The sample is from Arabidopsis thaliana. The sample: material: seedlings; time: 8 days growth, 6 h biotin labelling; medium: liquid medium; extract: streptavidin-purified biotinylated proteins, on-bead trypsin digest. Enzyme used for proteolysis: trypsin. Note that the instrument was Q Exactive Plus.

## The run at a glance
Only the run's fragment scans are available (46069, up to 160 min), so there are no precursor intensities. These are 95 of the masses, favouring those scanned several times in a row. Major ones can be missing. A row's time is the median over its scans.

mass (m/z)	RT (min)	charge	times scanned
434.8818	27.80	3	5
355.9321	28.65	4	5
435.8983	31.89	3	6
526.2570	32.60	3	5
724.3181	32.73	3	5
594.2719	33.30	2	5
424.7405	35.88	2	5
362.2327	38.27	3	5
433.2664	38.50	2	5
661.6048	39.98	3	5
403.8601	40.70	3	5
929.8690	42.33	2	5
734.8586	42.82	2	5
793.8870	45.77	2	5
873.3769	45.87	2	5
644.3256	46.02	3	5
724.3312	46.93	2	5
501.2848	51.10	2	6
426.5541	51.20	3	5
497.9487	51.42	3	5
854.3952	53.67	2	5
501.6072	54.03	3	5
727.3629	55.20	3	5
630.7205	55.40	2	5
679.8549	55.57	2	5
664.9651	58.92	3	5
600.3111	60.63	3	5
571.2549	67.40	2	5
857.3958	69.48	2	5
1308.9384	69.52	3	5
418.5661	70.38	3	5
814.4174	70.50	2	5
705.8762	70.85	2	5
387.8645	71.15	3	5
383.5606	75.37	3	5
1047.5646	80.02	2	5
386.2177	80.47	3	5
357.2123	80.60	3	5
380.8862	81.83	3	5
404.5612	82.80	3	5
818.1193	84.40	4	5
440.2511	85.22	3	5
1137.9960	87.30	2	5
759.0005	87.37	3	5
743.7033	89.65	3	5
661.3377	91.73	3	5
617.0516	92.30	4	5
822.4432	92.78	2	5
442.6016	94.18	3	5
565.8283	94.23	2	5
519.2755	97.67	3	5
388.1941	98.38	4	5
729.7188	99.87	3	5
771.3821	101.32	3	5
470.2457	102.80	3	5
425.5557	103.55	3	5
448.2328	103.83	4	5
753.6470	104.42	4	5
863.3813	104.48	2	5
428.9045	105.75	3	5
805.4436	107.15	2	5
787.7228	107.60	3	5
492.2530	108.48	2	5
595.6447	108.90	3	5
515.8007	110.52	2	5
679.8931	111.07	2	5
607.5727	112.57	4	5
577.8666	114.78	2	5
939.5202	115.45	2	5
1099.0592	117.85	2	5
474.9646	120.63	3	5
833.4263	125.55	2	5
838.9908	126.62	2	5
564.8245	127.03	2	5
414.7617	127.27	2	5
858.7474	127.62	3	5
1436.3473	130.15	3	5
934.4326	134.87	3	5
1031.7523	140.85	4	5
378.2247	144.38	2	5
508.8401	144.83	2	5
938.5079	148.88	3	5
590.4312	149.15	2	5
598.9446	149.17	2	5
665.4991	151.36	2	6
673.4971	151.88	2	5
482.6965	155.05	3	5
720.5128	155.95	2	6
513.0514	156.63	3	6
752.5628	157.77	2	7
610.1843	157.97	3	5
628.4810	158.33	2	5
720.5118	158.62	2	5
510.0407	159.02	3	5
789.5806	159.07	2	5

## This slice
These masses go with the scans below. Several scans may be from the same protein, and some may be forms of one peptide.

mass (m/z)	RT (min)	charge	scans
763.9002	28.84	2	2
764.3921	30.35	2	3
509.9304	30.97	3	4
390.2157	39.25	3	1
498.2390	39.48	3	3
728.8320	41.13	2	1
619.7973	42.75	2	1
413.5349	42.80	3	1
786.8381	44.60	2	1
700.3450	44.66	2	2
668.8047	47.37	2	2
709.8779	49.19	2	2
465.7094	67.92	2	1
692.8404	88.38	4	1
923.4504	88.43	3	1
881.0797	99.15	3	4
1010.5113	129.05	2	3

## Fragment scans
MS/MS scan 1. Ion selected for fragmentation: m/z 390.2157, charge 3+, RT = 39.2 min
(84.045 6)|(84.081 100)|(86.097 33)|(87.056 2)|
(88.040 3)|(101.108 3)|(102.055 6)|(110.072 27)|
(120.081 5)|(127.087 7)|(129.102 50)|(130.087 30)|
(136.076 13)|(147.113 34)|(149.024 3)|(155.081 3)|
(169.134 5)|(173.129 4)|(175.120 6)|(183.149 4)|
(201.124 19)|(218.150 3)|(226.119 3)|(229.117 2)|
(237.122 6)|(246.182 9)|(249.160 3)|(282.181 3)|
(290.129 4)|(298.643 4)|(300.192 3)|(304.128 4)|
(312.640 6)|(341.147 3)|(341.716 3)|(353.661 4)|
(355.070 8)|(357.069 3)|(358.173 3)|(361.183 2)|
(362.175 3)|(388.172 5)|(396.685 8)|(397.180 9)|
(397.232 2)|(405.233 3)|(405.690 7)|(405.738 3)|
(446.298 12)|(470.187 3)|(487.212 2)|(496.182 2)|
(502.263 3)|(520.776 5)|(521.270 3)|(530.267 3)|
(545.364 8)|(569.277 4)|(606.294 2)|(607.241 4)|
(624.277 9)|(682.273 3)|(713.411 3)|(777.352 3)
Assignments:
- 147.113: y1
- 246.182: y2
- 446.298: y4
- 545.364: y5
- 341.716: y6^2
- 520.776: y9^2
- 358.173: b3
- 487.212: b4
- 624.277: b5
- 312.640: b5^2
- 362.175: b6^2
- 405.690: b7^2
- 129.102: y1-18
- 130.087: y1-17
- 397.232: y7-18^2
- 226.119: b2-17
- 341.147: b3-17
- 470.187: b4-17
- 607.241: b5-17
- 304.128: b5-17^2
- 353.661: b6-17^2
- 396.685: b7-18^2
- 397.180: b7-17^2
- 101.108: a1
- 173.129: internal SL-28
- 201.124: internal SL
- 282.181: internal VSL-18
- 300.192: internal VSL
- 496.182: internal NDEH
- 84.045: immonium E-18
- 84.081: immonium K-17
- 86.097: immonium L/I
- 87.056: immonium N
- 88.040: immonium D
- 102.055: immonium E
- 110.072: immonium H
Ranked matches:
  KNDEHVSLVK	0.99
Protein: 14-3-3-like protein G-BOX factor 14 lambda (GRF6, P48349)

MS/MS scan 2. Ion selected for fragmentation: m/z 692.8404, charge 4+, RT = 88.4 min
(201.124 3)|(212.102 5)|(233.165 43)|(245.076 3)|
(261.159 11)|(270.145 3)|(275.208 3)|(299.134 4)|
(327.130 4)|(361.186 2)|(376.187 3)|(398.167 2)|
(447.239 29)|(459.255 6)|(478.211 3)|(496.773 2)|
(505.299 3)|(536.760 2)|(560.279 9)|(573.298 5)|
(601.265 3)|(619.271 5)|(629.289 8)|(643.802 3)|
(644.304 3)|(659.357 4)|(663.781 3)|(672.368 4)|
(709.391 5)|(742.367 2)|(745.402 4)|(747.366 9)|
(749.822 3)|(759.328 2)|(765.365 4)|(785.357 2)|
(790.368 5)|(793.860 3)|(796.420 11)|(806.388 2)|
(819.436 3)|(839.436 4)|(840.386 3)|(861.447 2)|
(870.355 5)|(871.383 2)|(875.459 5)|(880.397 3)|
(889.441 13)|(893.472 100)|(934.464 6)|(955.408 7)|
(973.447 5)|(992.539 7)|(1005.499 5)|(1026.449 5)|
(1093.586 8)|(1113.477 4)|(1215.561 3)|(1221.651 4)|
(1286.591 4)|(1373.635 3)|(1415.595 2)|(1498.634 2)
Assignments:
- 275.208: y2
- 505.299: y4
- 709.391: y6
- 796.420: y7
- 893.472: y8
- 447.239: y8^2
- 992.539: y9
- 496.773: y9^2
- 1093.586: y10
- 1221.651: y12
- 261.159: b2
- 376.187: b3
- 790.368: b6
- 889.441: b7
- 1215.561: b10
- 1286.591: b11
- 643.802: b11^2
- 1373.635: b12
- 875.459: y8-18
- 793.860: b15-18^2
- 880.397: b17-17^2
- 233.165: a2
- 861.447: a7
- 201.124: internal TV
- 212.102: internal PN
- 245.076: internal DE
- 327.130: internal PND
- 398.167: internal PNDA
- 619.271: internal PSGFTE
- 644.304: b11^2 13C
Ranked matches:
  FLDEERVPNDASSSGATVPSGFTEKK	0.99
Protein: Protein DNA-DAMAGE INDUCIBLE 1 (DDI1, Q1EBV4)

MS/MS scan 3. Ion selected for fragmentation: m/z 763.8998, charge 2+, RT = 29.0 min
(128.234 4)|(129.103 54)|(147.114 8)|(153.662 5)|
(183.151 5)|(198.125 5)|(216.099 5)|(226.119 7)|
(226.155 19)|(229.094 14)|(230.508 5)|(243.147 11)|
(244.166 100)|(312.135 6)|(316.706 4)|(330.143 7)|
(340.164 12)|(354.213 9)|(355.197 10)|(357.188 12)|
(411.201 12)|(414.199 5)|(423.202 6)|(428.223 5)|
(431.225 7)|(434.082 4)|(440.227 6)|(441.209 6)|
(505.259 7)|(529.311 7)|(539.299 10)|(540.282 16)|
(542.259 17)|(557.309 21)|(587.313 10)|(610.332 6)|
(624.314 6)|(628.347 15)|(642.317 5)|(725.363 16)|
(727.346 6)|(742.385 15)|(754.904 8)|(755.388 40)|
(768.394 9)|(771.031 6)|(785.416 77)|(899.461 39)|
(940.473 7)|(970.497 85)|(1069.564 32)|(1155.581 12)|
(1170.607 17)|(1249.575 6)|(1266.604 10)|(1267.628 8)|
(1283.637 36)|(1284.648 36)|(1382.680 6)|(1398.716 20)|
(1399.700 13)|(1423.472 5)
Assignments:
- 147.114: y1
- 244.166: y2
- 587.313: y5
- 785.416: y7
- 899.461: y8
- 970.497: y9
- 1069.564: y10
- 1170.607: y11
- 1284.648: y12
- 1398.716: y13
- 243.147: b2
- 357.188: b3
- 557.309: b5
- 628.347: b6
- 742.385: b7
- 940.473: b9
- 1155.581: b11
- 1283.637: b12
- 642.317: b12^2
- 129.103: y1-18
- 226.155: y2-18
- 354.213: y3-18
- 355.197: y3-17
- 768.394: y7-17
- 1267.628: y12-17
- 226.119: b2-17
- 340.164: b3-17
- 440.227: b4-18
- 441.209: b4-17
- 539.299: b5-18
- 540.282: b5-17
- 610.332: b6-18
- 725.363: b7-17
- 505.259: b10-18^2
- 1266.604: b12-17
- 529.311: a5
- 754.904: parent-18^2
- 755.388: parent-17^2
- 216.099: internal NT
- 229.094: internal NN
- 330.143: internal NNT
- 414.199: internal PTSQ
- 542.259: internal PTSQQ
Ranked matches:
  KNNTVANPTSQQPK	0.99
Protein: Protein DNA-DAMAGE INDUCIBLE 1 (DDI1, Q1EBV4)

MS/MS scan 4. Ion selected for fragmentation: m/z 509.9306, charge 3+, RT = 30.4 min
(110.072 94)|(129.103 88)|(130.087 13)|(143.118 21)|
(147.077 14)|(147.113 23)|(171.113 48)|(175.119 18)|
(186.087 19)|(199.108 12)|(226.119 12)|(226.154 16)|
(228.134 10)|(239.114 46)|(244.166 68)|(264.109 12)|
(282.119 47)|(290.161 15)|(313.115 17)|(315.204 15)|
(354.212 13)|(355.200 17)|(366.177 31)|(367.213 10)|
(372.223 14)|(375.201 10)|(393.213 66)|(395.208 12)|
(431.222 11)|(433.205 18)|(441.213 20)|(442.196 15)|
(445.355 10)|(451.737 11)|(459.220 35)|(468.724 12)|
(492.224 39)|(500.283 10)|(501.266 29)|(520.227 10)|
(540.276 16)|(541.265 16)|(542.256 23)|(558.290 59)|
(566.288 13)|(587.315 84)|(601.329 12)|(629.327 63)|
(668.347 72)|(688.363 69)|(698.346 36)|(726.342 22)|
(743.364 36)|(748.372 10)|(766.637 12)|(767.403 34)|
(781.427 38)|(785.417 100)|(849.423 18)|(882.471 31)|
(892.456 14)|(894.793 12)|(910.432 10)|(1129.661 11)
Against scan 3, this peptide measures about 0.98 Da heavier. The peaks in common include that scan's y1, y2, y5 and y7. Moved by the same mass: scan 3's b5 to 558.290, b6 to 629.327, b7 to 743.364.
Assignments:
- 147.113: y1
- 244.166: y2
- 372.223: y3
- 500.283: y4
- 587.315: y5
- 688.363: y6
- 785.417: y7
- 393.213: y7^2
- 459.220: b4
- 558.290: b5
- 629.327: b6
- 743.364: b7
- 129.103: y1-18
- 130.087: y1-17
- 226.154: y2-18
- 354.212: y3-18
- 355.200: y3-17
- 767.403: y7-18
- 226.119: b2-17
- 441.213: b4-18
- 442.196: b4-17
- 540.276: b5-18
- 541.265: b5-17
- 726.342: b7-17
- 431.222: a4
- 601.329: a6
- 143.118: internal VA-28
- 171.113: internal VA
- 186.087: internal AN
- 199.108: internal PT
- 542.256: internal PTSQQ
Ranked matches:
  KNN[Deamidated]TVANPTSQQPK	0.50
  KN[Deamidated]NTVANPTSQQPK	0.45
Protein: Protein DNA-DAMAGE INDUCIBLE 1 (DDI1, Q1EBV4)

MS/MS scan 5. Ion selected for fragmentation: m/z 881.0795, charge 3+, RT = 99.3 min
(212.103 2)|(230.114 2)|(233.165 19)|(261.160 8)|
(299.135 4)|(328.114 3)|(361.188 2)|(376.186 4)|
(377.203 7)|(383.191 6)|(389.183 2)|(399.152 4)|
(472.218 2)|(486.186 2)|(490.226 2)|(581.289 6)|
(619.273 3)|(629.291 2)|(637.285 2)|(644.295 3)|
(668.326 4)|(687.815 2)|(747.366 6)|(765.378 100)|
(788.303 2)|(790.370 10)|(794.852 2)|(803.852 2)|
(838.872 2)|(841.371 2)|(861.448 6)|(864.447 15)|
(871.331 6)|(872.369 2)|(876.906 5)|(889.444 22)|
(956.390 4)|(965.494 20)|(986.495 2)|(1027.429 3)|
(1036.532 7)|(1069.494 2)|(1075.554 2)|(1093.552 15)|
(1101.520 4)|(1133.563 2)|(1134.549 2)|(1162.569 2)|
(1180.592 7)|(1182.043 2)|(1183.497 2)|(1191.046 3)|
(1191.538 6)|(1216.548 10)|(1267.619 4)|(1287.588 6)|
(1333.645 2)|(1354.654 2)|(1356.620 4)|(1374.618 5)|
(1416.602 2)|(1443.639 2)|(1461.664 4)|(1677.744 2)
Against scan 2, this peptide measures about 127.12 Da lighter. The peaks in common include scan 2's b2, b3, b6 and b7.
Assignments:
- 377.203: y3
- 581.289: y5
- 668.326: y6
- 765.378: y7
- 383.191: y7^2
- 864.447: y8
- 965.494: y9
- 1036.532: y10
- 1093.552: y11
- 1180.592: y12
- 1267.619: y13
- 1354.654: y14
- 876.906: y18^2
- 1191.046: y23^2
- 261.160: b2
- 376.186: b3
- 790.370: b6
- 889.444: b7
- 986.495: b8
- 1101.520: b9
- 1216.548: b10
- 1287.588: b11
- 644.295: b11^2
- 1374.618: b12
- 687.815: b12^2
- 1461.664: b13
- 838.872: b16^2
- 747.366: y7-18
- 1075.554: y11-18
- 1162.569: y12-18
- 1182.043: y23-18^2
- 1356.620: b12-18
- 1443.639: b13-18
- 233.165: a2
- 861.448: a7
- 212.103: internal GAT-18
- 230.114: internal GAT
- 328.114: internal PN[Deamidated]D
- 389.183: internal PSGF
- 399.152: internal PN[Deamidated]DA
- 486.186: internal PN[Deamidated]DAS
- 619.273: internal PSGFTE
- 1191.538: y23^2 13C
Ranked matches:
  FLDEERVPN[Deamidated]DASSSGATVPSGFTEK	0.99
Protein: Protein DNA-DAMAGE INDUCIBLE 1 (DDI1, Q1EBV4)

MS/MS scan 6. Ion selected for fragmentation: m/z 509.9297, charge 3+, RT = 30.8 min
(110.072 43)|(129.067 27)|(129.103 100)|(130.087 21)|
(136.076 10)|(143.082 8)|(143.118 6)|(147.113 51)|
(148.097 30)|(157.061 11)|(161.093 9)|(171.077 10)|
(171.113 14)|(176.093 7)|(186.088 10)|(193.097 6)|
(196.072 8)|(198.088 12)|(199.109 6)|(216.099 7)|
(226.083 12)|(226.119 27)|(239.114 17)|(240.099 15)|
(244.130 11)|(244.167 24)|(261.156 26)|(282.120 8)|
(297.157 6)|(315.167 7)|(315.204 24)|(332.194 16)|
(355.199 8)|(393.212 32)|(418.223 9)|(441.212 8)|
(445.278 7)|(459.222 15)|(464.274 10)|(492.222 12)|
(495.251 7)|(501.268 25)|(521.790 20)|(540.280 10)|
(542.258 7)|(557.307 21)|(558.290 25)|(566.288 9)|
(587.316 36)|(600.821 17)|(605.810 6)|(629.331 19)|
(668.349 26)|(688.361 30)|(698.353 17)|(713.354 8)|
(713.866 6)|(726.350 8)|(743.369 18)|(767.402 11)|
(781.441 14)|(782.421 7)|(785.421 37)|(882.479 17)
Relative to scan 3, this peptide measures about 0.98 Da heavier. The peaks in common include scan 3's y1, y2, y5 and y7. Shifted by that mass: scan 3's b2 to 244.130, b5 to 558.290, b6 to 629.331, b7 to 743.369.
Assignments:
- 147.113: y1
- 244.167: y2
- 587.316: y5
- 688.361: y6
- 785.421: y7
- 393.212: y7^2
- 244.130: b2
- 459.222: b4
- 558.290: b5
- 629.331: b6
- 315.167: b6^2
- 743.369: b7
- 129.103: y1-18
- 130.087: y1-17
- 355.199: y3-17
- 767.402: y7-18
- 226.119: b2-18
- 171.077: b3-17^2
- 441.212: b4-18
- 540.280: b5-18
- 726.350: b7-17
- 542.258: internal PTSQQ
Ranked matches:
  KN[Deamidated]NTVANPTSQQPK	0.70
  KNN[Deamidated]TVANPTSQQPK	0.30
Protein: Protein DNA-DAMAGE INDUCIBLE 1 (DDI1, Q1EBV4)

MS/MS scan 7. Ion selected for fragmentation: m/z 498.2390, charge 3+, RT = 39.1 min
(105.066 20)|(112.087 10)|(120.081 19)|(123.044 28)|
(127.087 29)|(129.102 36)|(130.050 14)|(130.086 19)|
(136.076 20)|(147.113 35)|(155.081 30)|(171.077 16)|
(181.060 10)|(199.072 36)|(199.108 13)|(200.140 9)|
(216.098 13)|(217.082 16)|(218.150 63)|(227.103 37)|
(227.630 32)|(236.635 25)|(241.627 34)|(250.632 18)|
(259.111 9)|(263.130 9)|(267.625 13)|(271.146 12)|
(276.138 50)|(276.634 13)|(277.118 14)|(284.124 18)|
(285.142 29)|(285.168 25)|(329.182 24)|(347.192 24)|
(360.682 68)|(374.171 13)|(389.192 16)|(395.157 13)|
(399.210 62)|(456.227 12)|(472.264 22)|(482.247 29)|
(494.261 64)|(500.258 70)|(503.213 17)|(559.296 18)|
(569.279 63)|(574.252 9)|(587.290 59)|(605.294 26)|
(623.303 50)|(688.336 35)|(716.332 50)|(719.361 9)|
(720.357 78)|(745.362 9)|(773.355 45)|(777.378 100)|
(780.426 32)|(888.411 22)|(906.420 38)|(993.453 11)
Assignments:
- 147.113: y1
- 218.150: y2
- 347.192: y3
- 494.261: y4
- 623.303: y5
- 720.357: y6
- 360.682: y6^2
- 777.378: y7
- 389.192: y7^2
- 906.420: y8
- 993.453: y9
- 285.168: b2
- 399.210: b3
- 500.258: b4
- 250.632: b4^2
- 587.290: b5
- 716.332: b6
- 773.355: b7
- 129.102: y1-18
- 130.086: y1-17
- 200.140: y2-18
- 329.182: y3-18
- 605.294: y5-18
- 888.411: y8-18
- 482.247: b4-18
- 241.627: b4-18^2
- 569.279: b5-18
- 285.142: b5-18^2
- 472.264: a4
- 559.296: a5
- 688.336: a6
- 745.362: a7
- 127.087: internal GP-28
- 155.081: internal GP
- 199.072: internal SE-18
- 199.108: internal PE-28
- 216.098: internal NT
- 217.082: internal SE
- 227.103: internal PE
- 277.118: internal EF
- 284.124: internal EGP
- 374.171: internal PEF
- 503.213: internal PEFE
- 574.252: internal PEFEA
- 112.087: immonium R-17
- 120.081: immonium F
Ranked matches:
  RQNTSEGPEFEAK	0.99
Protein: Protein DNA-DAMAGE INDUCIBLE 1 (DDI1, Q1EBV4)

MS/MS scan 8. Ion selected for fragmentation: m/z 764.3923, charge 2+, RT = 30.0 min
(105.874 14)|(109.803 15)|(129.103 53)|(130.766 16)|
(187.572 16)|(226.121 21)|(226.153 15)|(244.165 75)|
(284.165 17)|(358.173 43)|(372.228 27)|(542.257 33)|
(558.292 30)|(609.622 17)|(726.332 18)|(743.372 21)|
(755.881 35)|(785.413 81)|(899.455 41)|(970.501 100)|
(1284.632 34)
Relative to scan 3, this peptide measures about 0.98 Da heavier. Recurring here: scan 3's y2, y7, y8 and y9. Shifted by that mass: that scan's b3 to 358.173, b5 to 558.292, b7 to 743.372, b12 to 1284.632.
Assignments:
- 244.165: y2
- 372.228: y3
- 785.413: y7
- 899.455: y8
- 970.501: y9
- 358.173: b3
- 558.292: b5
- 743.372: b7
- 1284.632: b12
- 129.103: y1-18
- 226.121: b2-17
- 726.332: b7-17
- 755.881: parent-17^2
- 542.257: internal PTSQQ
Ranked matches:
  KNN[Deamidated]TVANPTSQQPK	0.80
  KN[Deamidated]NTVANPTSQQPK	0.05
Protein: Protein DNA-DAMAGE INDUCIBLE 1 (DDI1, Q1EBV4)

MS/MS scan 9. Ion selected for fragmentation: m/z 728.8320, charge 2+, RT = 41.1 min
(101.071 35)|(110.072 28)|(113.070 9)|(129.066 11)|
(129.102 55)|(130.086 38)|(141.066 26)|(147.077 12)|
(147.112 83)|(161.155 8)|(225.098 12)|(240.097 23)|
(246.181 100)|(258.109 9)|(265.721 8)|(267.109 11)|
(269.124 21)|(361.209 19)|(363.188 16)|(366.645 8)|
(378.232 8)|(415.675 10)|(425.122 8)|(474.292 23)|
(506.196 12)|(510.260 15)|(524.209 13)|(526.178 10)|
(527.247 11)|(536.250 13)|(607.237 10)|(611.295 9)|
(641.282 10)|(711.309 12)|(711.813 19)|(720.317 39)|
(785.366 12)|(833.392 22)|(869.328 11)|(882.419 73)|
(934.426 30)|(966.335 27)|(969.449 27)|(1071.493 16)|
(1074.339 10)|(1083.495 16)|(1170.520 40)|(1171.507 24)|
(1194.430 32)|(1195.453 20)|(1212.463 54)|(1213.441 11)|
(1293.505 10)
Assignments:
- 147.112: y1
- 363.188: y3
- 510.260: y4
- 611.295: y5
- 785.366: y7
- 882.419: y8
- 969.449: y9
- 1083.495: y10
- 1170.520: y11
- 129.102: y1-18
- 130.086: y1-17
- 641.282: y12-17^2
- 141.066: b2-18
- 269.124: b3-18
- 720.317: parent-17^2
- 101.071: immonium Q
Ranked matches:
  GTQSNSPSSTFSEK	0.99
Protein: At4g04320 (Q66GJ2)
Probably co-isolated: EQEHTDEDLDVK (2+, m/z 729.32): y2 246.181, b2 258.109, y3 361.209, y4 474.292, b4 524.209, y7 833.392, b7 869.328, y9 1071.493, b10 1212.463

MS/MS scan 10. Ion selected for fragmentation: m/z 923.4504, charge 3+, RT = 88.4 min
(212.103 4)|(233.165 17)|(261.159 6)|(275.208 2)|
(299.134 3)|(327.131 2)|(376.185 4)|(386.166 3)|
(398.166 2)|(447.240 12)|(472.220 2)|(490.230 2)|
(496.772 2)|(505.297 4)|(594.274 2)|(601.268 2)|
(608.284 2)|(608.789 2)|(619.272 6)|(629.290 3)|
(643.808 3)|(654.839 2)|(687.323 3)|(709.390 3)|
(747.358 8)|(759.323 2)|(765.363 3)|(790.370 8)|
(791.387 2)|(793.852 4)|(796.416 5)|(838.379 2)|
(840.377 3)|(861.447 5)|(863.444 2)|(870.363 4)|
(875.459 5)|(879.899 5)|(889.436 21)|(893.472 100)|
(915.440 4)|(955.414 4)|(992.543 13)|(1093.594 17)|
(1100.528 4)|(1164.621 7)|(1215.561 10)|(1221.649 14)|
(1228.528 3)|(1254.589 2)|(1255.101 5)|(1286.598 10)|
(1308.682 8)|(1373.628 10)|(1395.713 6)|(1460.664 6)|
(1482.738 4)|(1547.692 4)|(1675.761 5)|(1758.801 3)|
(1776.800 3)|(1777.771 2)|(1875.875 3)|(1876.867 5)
The same neutral mass as scan 2, at another charge and at about the same time. Recurring here: scan 2's y6, y7, y8, y8^2, y9, y9^2, y10 and y12.
Assignments:
- 275.208: y2
- 505.297: y4
- 709.390: y6
- 796.416: y7
- 893.472: y8
- 447.240: y8^2
- 992.543: y9
- 496.772: y9^2
- 1093.594: y10
- 1164.621: y11
- 1221.649: y12
- 1308.682: y13
- 654.839: y13^2
- 1395.713: y14
- 1482.738: y15
- 1254.589: y24^2
- 261.159: b2
- 376.185: b3
- 790.370: b6
- 889.436: b7
- 1100.528: b9
- 1215.561: b10
- 608.284: b10^2
- 1286.598: b11
- 643.808: b11^2
- 1373.628: b12
- 687.323: b12^2
- 1460.664: b13
- 1547.692: b14
- 1675.761: b16
- 838.379: b16^2
- 1776.800: b17
- 1875.875: b18
- 875.459: y8-18
- 793.852: b15-18^2
- 1758.801: b17-18
- 879.899: b17-18^2
- 233.165: a2
- 861.447: a7
- 212.103: internal PN
- 327.131: internal PND
- 398.166: internal PNDA
- 490.230: internal PSGFT
- 619.272: internal PSGFTE
- 608.789: b10^2 13C
- 1255.101: y24^2 13C
- 1876.867: b18 13C
Ranked matches:
  FLDEERVPNDASSSGATVPSGFTEKK	0.99
Protein: Protein DNA-DAMAGE INDUCIBLE 1 (DDI1, Q1EBV4)

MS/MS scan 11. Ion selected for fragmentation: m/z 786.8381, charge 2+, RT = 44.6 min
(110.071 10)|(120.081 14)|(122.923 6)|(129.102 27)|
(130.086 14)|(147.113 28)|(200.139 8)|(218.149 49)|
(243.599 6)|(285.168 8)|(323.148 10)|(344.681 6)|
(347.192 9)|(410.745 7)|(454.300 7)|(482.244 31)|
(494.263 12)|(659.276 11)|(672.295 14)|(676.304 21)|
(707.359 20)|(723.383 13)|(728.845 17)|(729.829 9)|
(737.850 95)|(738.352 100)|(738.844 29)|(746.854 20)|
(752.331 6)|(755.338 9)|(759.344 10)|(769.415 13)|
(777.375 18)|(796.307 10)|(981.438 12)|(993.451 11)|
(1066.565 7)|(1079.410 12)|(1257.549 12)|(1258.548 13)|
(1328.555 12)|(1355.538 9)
Relative to scan 7, the neutral mass is about 79.97 Da heavier. Shared peaks include scan 7's b2, y1, y2, y3, y4, y7 and y9. Shifted by that mass: that scan's b6 to 796.307.
Assignments:
- 147.113: y1
- 218.149: y2
- 347.192: y3
- 494.263: y4
- 777.375: y7
- 993.451: y9
- 285.168: b2
- 796.307: b6
- 1079.410: b9
- 1355.538: b11
- 129.102: y1-18
- 130.086: y1-17
- 200.139: y2-18
- 482.244: b4-98
- 755.338: b7-98
- 981.438: b9-98
- 1257.549: b11-98
- 737.850: parent-98^2
- 120.081: immonium F
- 738.352: parent-98^2 13C
- 1258.548: b11-98 13C
Ranked matches:
  RQNT[Phospho]SEGPEFEAK	0.95
Protein: Protein DNA-DAMAGE INDUCIBLE 1 (DDI1, Q1EBV4)

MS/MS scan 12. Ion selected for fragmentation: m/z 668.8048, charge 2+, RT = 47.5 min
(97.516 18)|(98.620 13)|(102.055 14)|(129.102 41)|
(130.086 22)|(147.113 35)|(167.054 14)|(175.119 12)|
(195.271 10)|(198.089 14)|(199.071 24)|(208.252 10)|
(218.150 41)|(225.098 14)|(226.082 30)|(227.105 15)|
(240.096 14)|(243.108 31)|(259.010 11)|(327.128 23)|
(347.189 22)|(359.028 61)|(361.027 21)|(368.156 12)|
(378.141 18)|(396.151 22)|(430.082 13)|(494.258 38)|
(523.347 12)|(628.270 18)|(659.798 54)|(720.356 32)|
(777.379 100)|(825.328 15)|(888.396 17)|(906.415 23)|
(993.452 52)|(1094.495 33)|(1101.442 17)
Relative to scan 7, this peptide measures about 156.10 Da lighter. Shared peaks include that scan's y1, y2, y3, y4, y6, y7, y8 and y9. Shifted by that mass: that scan's b3 to 243.108 (b2 here).
Assignments:
- 147.113: y1
- 218.150: y2
- 347.189: y3
- 494.258: y4
- 720.356: y6
- 777.379: y7
- 906.415: y8
- 993.452: y9
- 1094.495: y10
- 243.108: b2
- 129.102: y1-18
- 130.086: y1-17
- 888.396: y8-18
- 225.098: b2-18
- 226.082: b2-17
- 327.128: b3-17
- 825.328: b8-18
- 1101.442: b10-18
- 659.798: parent-18^2
- 102.055: immonium E
Ranked matches:
  QNTSEGPEFEAK	0.99
Protein: Protein DNA-DAMAGE INDUCIBLE 1 (DDI1, Q1EBV4)

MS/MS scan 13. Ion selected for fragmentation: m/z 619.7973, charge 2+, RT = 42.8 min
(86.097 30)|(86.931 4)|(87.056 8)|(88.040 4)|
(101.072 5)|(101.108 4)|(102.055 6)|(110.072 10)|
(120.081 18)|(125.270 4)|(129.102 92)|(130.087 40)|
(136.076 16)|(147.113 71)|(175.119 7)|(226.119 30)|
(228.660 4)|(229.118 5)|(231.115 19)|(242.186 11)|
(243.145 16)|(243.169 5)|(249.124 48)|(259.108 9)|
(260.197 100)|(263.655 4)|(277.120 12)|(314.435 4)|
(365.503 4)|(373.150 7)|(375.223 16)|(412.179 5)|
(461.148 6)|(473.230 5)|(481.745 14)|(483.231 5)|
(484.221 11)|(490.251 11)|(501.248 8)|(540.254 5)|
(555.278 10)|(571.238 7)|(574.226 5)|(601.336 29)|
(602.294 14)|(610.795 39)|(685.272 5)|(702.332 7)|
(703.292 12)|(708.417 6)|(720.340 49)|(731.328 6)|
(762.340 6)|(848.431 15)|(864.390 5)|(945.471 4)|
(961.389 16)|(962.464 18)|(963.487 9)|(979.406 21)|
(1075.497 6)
Assignments:
- 147.113: y1
- 260.197: y2
- 375.223: y3
- 490.251: y4
- 720.340: y6
- 848.431: y7
- 962.464: y8
- 481.745: y8^2
- 555.278: y9^2
- 277.120: b2
- 864.390: b7
- 979.406: b8
- 129.102: y1-18
- 130.087: y1-17
- 242.186: y2-18
- 243.169: y2-17
- 473.230: y4-17
- 702.332: y6-18
- 945.471: y8-17
- 259.108: b2-18
- 373.150: b3-18
- 501.248: b4-18
- 602.294: b5-18
- 731.328: b6-18
- 961.389: b8-18
- 102.055: a1
- 249.124: a2
- 610.795: parent-18^2
- 229.118: internal DL
- 243.145: internal NK
- 461.148: internal TEDD
- 86.097: immonium L/I
- 87.056: immonium N
- 88.040: immonium D
- 101.108: immonium K
- 120.081: immonium F
Ranked matches:
  EFNKTEDDLK	0.99
Protein: 26S proteasome regulatory subunit 10B homolog A (RPT4A, Q9SEI3) (or a close relative)

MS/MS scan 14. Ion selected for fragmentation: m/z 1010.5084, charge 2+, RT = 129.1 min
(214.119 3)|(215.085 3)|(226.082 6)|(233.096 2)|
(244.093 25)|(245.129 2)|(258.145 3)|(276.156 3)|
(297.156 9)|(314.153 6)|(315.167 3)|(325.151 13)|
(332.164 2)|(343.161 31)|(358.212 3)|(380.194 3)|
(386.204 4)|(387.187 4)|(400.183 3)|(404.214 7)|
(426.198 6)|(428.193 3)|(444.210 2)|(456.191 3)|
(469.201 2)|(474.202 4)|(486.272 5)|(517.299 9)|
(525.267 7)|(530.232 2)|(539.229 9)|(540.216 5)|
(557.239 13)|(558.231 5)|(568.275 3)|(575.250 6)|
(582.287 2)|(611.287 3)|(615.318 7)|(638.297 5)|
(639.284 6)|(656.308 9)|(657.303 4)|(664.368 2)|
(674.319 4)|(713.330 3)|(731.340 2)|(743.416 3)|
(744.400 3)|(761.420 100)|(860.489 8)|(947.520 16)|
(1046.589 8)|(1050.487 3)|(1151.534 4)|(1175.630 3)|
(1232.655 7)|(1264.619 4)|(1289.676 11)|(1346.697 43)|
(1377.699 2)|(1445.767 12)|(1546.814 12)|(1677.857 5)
Assignments:
- 276.156: y2
- 404.214: y3
- 517.299: y4
- 664.368: y5
- 761.420: y6
- 860.489: y7
- 947.520: y8
- 1046.589: y9
- 1175.630: y10
- 1232.655: y11
- 1289.676: y12
- 1346.697: y13
- 1445.767: y14
- 1546.814: y15
- 1677.857: y16
- 244.093: b2
- 343.161: b3
- 474.202: b4
- 575.250: b5
- 674.319: b6
- 731.340: b7
- 258.145: y2-18
- 386.204: y3-18
- 387.187: y3-17
- 743.416: y6-18
- 744.400: y6-17
- 226.082: b2-18
- 325.151: b3-18
- 456.191: b4-18
- 557.239: b5-18
- 656.308: b6-18
- 713.330: b7-18
- 315.167: a3
- 214.119: internal NV
- 215.085: internal MT-18
- 233.096: internal MT
- 245.129: internal PF
- 314.153: internal VMT-18
- 332.164: internal VMT
- 358.212: internal PFL
- 486.272: internal PFLQ
- 615.318: internal PFLQE
Ranked matches:
  ENVMTVGGGEVSVPFLQEK	0.99
Protein: Protein DNA-DAMAGE INDUCIBLE 1 (DDI1, Q1EBV4)

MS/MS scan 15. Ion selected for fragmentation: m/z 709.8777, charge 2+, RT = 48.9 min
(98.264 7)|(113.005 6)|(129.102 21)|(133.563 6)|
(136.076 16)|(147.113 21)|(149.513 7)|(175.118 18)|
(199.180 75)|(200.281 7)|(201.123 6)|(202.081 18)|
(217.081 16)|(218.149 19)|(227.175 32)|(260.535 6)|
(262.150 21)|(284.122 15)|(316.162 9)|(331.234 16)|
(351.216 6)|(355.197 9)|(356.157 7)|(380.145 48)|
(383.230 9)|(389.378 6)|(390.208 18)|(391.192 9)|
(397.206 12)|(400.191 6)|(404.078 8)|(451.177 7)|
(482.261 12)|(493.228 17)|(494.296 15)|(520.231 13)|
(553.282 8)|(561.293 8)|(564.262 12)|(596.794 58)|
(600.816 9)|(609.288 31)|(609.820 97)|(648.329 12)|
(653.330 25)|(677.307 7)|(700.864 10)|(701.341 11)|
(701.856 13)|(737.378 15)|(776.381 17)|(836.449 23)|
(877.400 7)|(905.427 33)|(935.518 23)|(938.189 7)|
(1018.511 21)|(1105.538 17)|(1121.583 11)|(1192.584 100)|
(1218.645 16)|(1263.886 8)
Assignments:
- 175.118: y1
- 262.150: y2
- 391.192: y3
- 520.231: y4
- 648.329: y5
- 776.381: y6
- 905.427: y7
- 1018.511: y8
- 1105.538: y9
- 553.282: y9^2
- 1192.584: y10
- 596.794: y10^2
- 653.330: y11^2
- 227.175: b2
- 383.230: b4-18
- 199.180: a2
- 700.864: parent-18^2
- 201.123: internal IS
- 217.081: internal ES
Ranked matches:
  IISSIEQKEESR	0.99
Protein: 14-3-3-like protein GF14 chi (GRF1, P42643) (or a close relative)
Probably co-isolated: SNPGEVVKPDSYK (2+, m/z 710.36): y1 147.113, b2 202.081, b4 356.157, y3 397.206, y5 609.288, y6 737.378, y7 836.449, y8 935.518, y10 1121.583

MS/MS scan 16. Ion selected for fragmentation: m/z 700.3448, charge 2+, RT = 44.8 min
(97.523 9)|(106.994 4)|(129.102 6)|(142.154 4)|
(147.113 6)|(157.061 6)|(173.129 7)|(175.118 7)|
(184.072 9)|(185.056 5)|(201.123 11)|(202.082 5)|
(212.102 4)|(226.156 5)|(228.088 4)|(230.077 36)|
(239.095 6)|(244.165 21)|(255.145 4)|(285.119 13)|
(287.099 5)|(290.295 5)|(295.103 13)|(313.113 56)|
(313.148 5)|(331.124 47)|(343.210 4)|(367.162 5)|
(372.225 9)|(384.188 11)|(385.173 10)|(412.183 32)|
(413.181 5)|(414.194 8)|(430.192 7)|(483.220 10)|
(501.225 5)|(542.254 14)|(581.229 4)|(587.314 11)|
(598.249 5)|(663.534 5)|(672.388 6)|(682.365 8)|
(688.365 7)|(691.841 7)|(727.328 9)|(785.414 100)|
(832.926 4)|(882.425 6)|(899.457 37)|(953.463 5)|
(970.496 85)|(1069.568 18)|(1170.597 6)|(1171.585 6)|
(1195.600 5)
Compared with scan 3, this peptide measures about 127.11 Da lighter. The peaks in common include that scan's y1, y2, y5, y7, y8, y9, y10 and y11. Shifted by that mass: that scan's b3 to 230.077 (b2 here), b5 to 430.192 (b4 here), b6 to 501.225 (b5 here).
Assignments:
- 147.113: y1
- 244.165: y2
- 372.225: y3
- 587.314: y5
- 688.365: y6
- 785.414: y7
- 899.457: y8
- 970.496: y9
- 1069.568: y10
- 1170.597: y11
- 230.077: b2
- 331.124: b3
- 430.192: b4
- 501.225: b5
- 129.102: y1-18
- 226.156: y2-18
- 882.425: y8-17
- 953.463: y9-17
- 313.113: b3-18
- 412.183: b4-18
- 483.220: b5-18
- 598.249: b6-17
- 202.082: a2
- 173.129: internal TV-28
- 201.123: internal TV
- 212.102: internal NP
- 313.148: internal NPT
- 384.188: internal ANPT
- 542.254: internal PTSQQ
Ranked matches:
  N[Deamidated]NTVANPTSQQPK	0.75
  NN[Deamidated]TVANPTSQQPK	0.25
Protein: Protein DNA-DAMAGE INDUCIBLE 1 (DDI1, Q1EBV4)

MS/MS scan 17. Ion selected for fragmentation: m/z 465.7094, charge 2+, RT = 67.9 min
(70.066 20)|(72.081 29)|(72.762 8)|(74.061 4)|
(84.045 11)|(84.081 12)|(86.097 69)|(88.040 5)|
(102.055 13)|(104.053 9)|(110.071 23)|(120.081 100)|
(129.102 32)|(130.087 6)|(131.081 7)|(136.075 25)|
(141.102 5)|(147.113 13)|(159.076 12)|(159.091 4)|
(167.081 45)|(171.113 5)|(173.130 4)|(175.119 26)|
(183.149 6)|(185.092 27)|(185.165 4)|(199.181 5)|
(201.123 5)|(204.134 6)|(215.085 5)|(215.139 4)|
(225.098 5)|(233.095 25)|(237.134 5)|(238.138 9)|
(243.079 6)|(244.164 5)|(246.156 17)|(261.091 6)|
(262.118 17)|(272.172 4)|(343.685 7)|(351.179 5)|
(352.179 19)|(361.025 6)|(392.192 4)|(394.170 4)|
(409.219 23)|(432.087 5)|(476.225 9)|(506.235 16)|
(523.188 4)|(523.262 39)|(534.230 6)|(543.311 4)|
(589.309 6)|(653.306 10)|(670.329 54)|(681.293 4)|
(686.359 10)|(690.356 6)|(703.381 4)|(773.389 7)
Assignments:
- 175.119: y1
- 246.156: y2
- 409.219: y3
- 523.262: y4
- 670.329: y5
- 261.091: b2
- 392.192: y3-17
- 506.235: y4-17
- 653.306: y5-17
- 243.079: b2-18
- 102.055: a1
- 233.095: a2
- 262.118: internal FN
- 84.045: immonium E-18
- 104.053: immonium M
- 120.081: immonium F
- 136.075: immonium Y
Ranked matches:
  EMFNYAR	0.90
Protein: 26S proteasome regulatory subunit 10B homolog A (RPT4A, Q9SEI3) (or a close relative)

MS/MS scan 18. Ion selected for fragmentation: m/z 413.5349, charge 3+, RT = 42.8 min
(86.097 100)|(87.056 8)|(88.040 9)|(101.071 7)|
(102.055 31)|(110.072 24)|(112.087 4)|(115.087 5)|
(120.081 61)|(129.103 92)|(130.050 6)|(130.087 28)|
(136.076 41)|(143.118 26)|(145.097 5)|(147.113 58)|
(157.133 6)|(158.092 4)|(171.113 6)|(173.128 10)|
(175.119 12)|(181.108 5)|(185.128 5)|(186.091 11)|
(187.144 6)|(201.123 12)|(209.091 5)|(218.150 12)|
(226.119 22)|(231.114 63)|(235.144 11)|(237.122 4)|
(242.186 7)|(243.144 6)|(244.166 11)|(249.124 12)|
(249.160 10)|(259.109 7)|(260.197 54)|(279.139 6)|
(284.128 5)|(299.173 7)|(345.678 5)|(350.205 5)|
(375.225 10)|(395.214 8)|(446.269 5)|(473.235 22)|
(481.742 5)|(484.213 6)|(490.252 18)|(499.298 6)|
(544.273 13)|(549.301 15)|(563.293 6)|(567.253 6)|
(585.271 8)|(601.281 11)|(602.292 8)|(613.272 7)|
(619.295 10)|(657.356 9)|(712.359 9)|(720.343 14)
Same neutral mass as scan 13, at another charge and at about the same time. The peaks in common include scan 13's y1, y2, y3, y4, y6 and y8^2.
Assignments:
- 147.113: y1
- 260.197: y2
- 375.225: y3
- 490.252: y4
- 619.295: y5
- 720.343: y6
- 481.742: y8^2
- 129.103: y1-18
- 130.087: y1-17
- 242.186: y2-18
- 601.281: y5-18
- 473.235: y8-17^2
- 259.109: b2-18
- 602.292: b5-18
- 102.055: a1
- 249.124: a2
- 243.144: internal NK
- 86.097: immonium L/I
- 87.056: immonium N
- 88.040: immonium D
- 120.081: immonium F
Ranked matches:
  EFNKTEDDLK	0.99
Protein: 26S proteasome regulatory subunit 10B homolog A (RPT4A, Q9SEI3) (or a close relative)

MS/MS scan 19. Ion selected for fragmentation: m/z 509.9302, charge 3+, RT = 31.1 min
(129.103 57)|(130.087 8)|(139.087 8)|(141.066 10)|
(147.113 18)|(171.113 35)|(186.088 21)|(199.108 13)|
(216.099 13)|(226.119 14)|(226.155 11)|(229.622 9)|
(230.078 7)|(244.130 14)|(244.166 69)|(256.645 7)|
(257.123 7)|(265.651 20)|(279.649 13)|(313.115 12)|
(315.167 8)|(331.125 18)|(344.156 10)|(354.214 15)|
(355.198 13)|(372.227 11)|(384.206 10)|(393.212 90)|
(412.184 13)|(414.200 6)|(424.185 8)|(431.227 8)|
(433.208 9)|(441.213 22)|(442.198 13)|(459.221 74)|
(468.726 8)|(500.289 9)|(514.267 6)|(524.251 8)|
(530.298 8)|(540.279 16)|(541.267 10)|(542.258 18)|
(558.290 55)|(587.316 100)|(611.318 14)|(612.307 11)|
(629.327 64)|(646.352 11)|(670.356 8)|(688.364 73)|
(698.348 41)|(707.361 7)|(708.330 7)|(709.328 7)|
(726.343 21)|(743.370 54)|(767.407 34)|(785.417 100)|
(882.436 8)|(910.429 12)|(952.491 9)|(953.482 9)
Against scan 3, the neutral mass is about 0.98 Da heavier. The peaks in common include scan 3's y1, y2, y5 and y7. Shifted by that mass: that scan's b2 to 244.130, b5 to 558.290, b6 to 629.327, b7 to 743.370.
Assignments:
- 147.113: y1
- 244.166: y2
- 372.227: y3
- 500.289: y4
- 587.316: y5
- 688.364: y6
- 785.417: y7
- 393.212: y7^2
- 244.130: b2
- 459.221: b4
- 558.290: b5
- 279.649: b5^2
- 629.327: b6
- 315.167: b6^2
- 743.370: b7
- 129.103: y1-18
- 130.087: y1-17
- 226.155: y2-18
- 354.214: y3-18
- 355.198: y3-17
- 670.356: y6-18
- 767.407: y7-18
- 384.206: y7-18^2
- 882.436: y8-17
- 952.491: y9-18
- 226.119: b2-18
- 441.213: b4-18
- 442.198: b4-17
- 540.279: b5-18
- 541.267: b5-17
- 611.318: b6-18
- 612.307: b6-17
- 726.343: b7-17
- 431.227: a4
- 530.298: a5
- 171.113: internal VA
- 186.088: internal AN
- 199.108: internal PT
- 216.099: internal NT
- 230.078: internal N[Deamidated]N
- 257.123: internal QQ
- 313.115: internal N[Deamidated]NT-18
- 331.125: internal N[Deamidated]NT
- 344.156: internal SQQ
- 414.200: internal PTSQ
- 542.258: internal PTSQQ
Ranked matches:
  KN[Deamidated]NTVANPTSQQPK	0.90
  KNN[Deamidated]TVANPTSQQPK	0.10
Protein: Protein DNA-DAMAGE INDUCIBLE 1 (DDI1, Q1EBV4)

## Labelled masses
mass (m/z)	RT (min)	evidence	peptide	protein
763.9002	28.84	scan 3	KNNTVANPTSQQPK	DDI1
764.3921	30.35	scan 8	KNN[Deamidated]TVANPTSQQPK (site uncertain)	DDI1
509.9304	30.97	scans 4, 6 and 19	KN[Deamidated]NTVANPTSQQPK (site uncertain)	DDI1
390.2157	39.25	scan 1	KNDEHVSLVK	GRF6
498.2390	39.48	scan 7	RQNTSEGPEFEAK	DDI1
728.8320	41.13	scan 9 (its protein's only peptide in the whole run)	GTQSNSPSSTFSEK	At4g04320 (Q66GJ2) (rests on one peptide)
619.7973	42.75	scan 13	EFNKTEDDLK	RPT4A (or a close relative)
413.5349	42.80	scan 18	EFNKTEDDLK	RPT4A (or a close relative)
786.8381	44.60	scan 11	RQNT[Phospho]SEGPEFEAK	DDI1
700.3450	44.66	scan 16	N[Deamidated]NTVANPTSQQPK (site uncertain)	DDI1
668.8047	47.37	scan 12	QNTSEGPEFEAK	DDI1
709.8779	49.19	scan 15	IISSIEQKEESR	GRF1 (or a close relative)
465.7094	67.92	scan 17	EMFNYAR	RPT4A (or a close relative)
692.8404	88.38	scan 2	FLDEERVPNDASSSGATVPSGFTEKK	DDI1
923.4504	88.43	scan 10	FLDEERVPNDASSSGATVPSGFTEKK	DDI1
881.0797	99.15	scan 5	FLDEERVPN[Deamidated]DASSSGATVPSGFTEK	DDI1
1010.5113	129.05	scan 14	ENVMTVGGGEVSVPFLQEK	DDI1

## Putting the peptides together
- Scans 2, 3, 4, 5, 6, 7, 8, 10, 11, 12, 14, 16 and 19: 7 peptides of Protein DNA-DAMAGE INDUCIBLE 1 (DDI1, Q1EBV4). These scans cover residues 304-322 and 328-379 of its 414 residues.
- Scans 13, 17 and 18: 2 peptides of 26S proteasome regulatory subunit 10B homolog A (RPT4A, Q9SEI3). These scans cover residues 45-54 and 223-229 of its 399 residues. Each could also come from a close relative.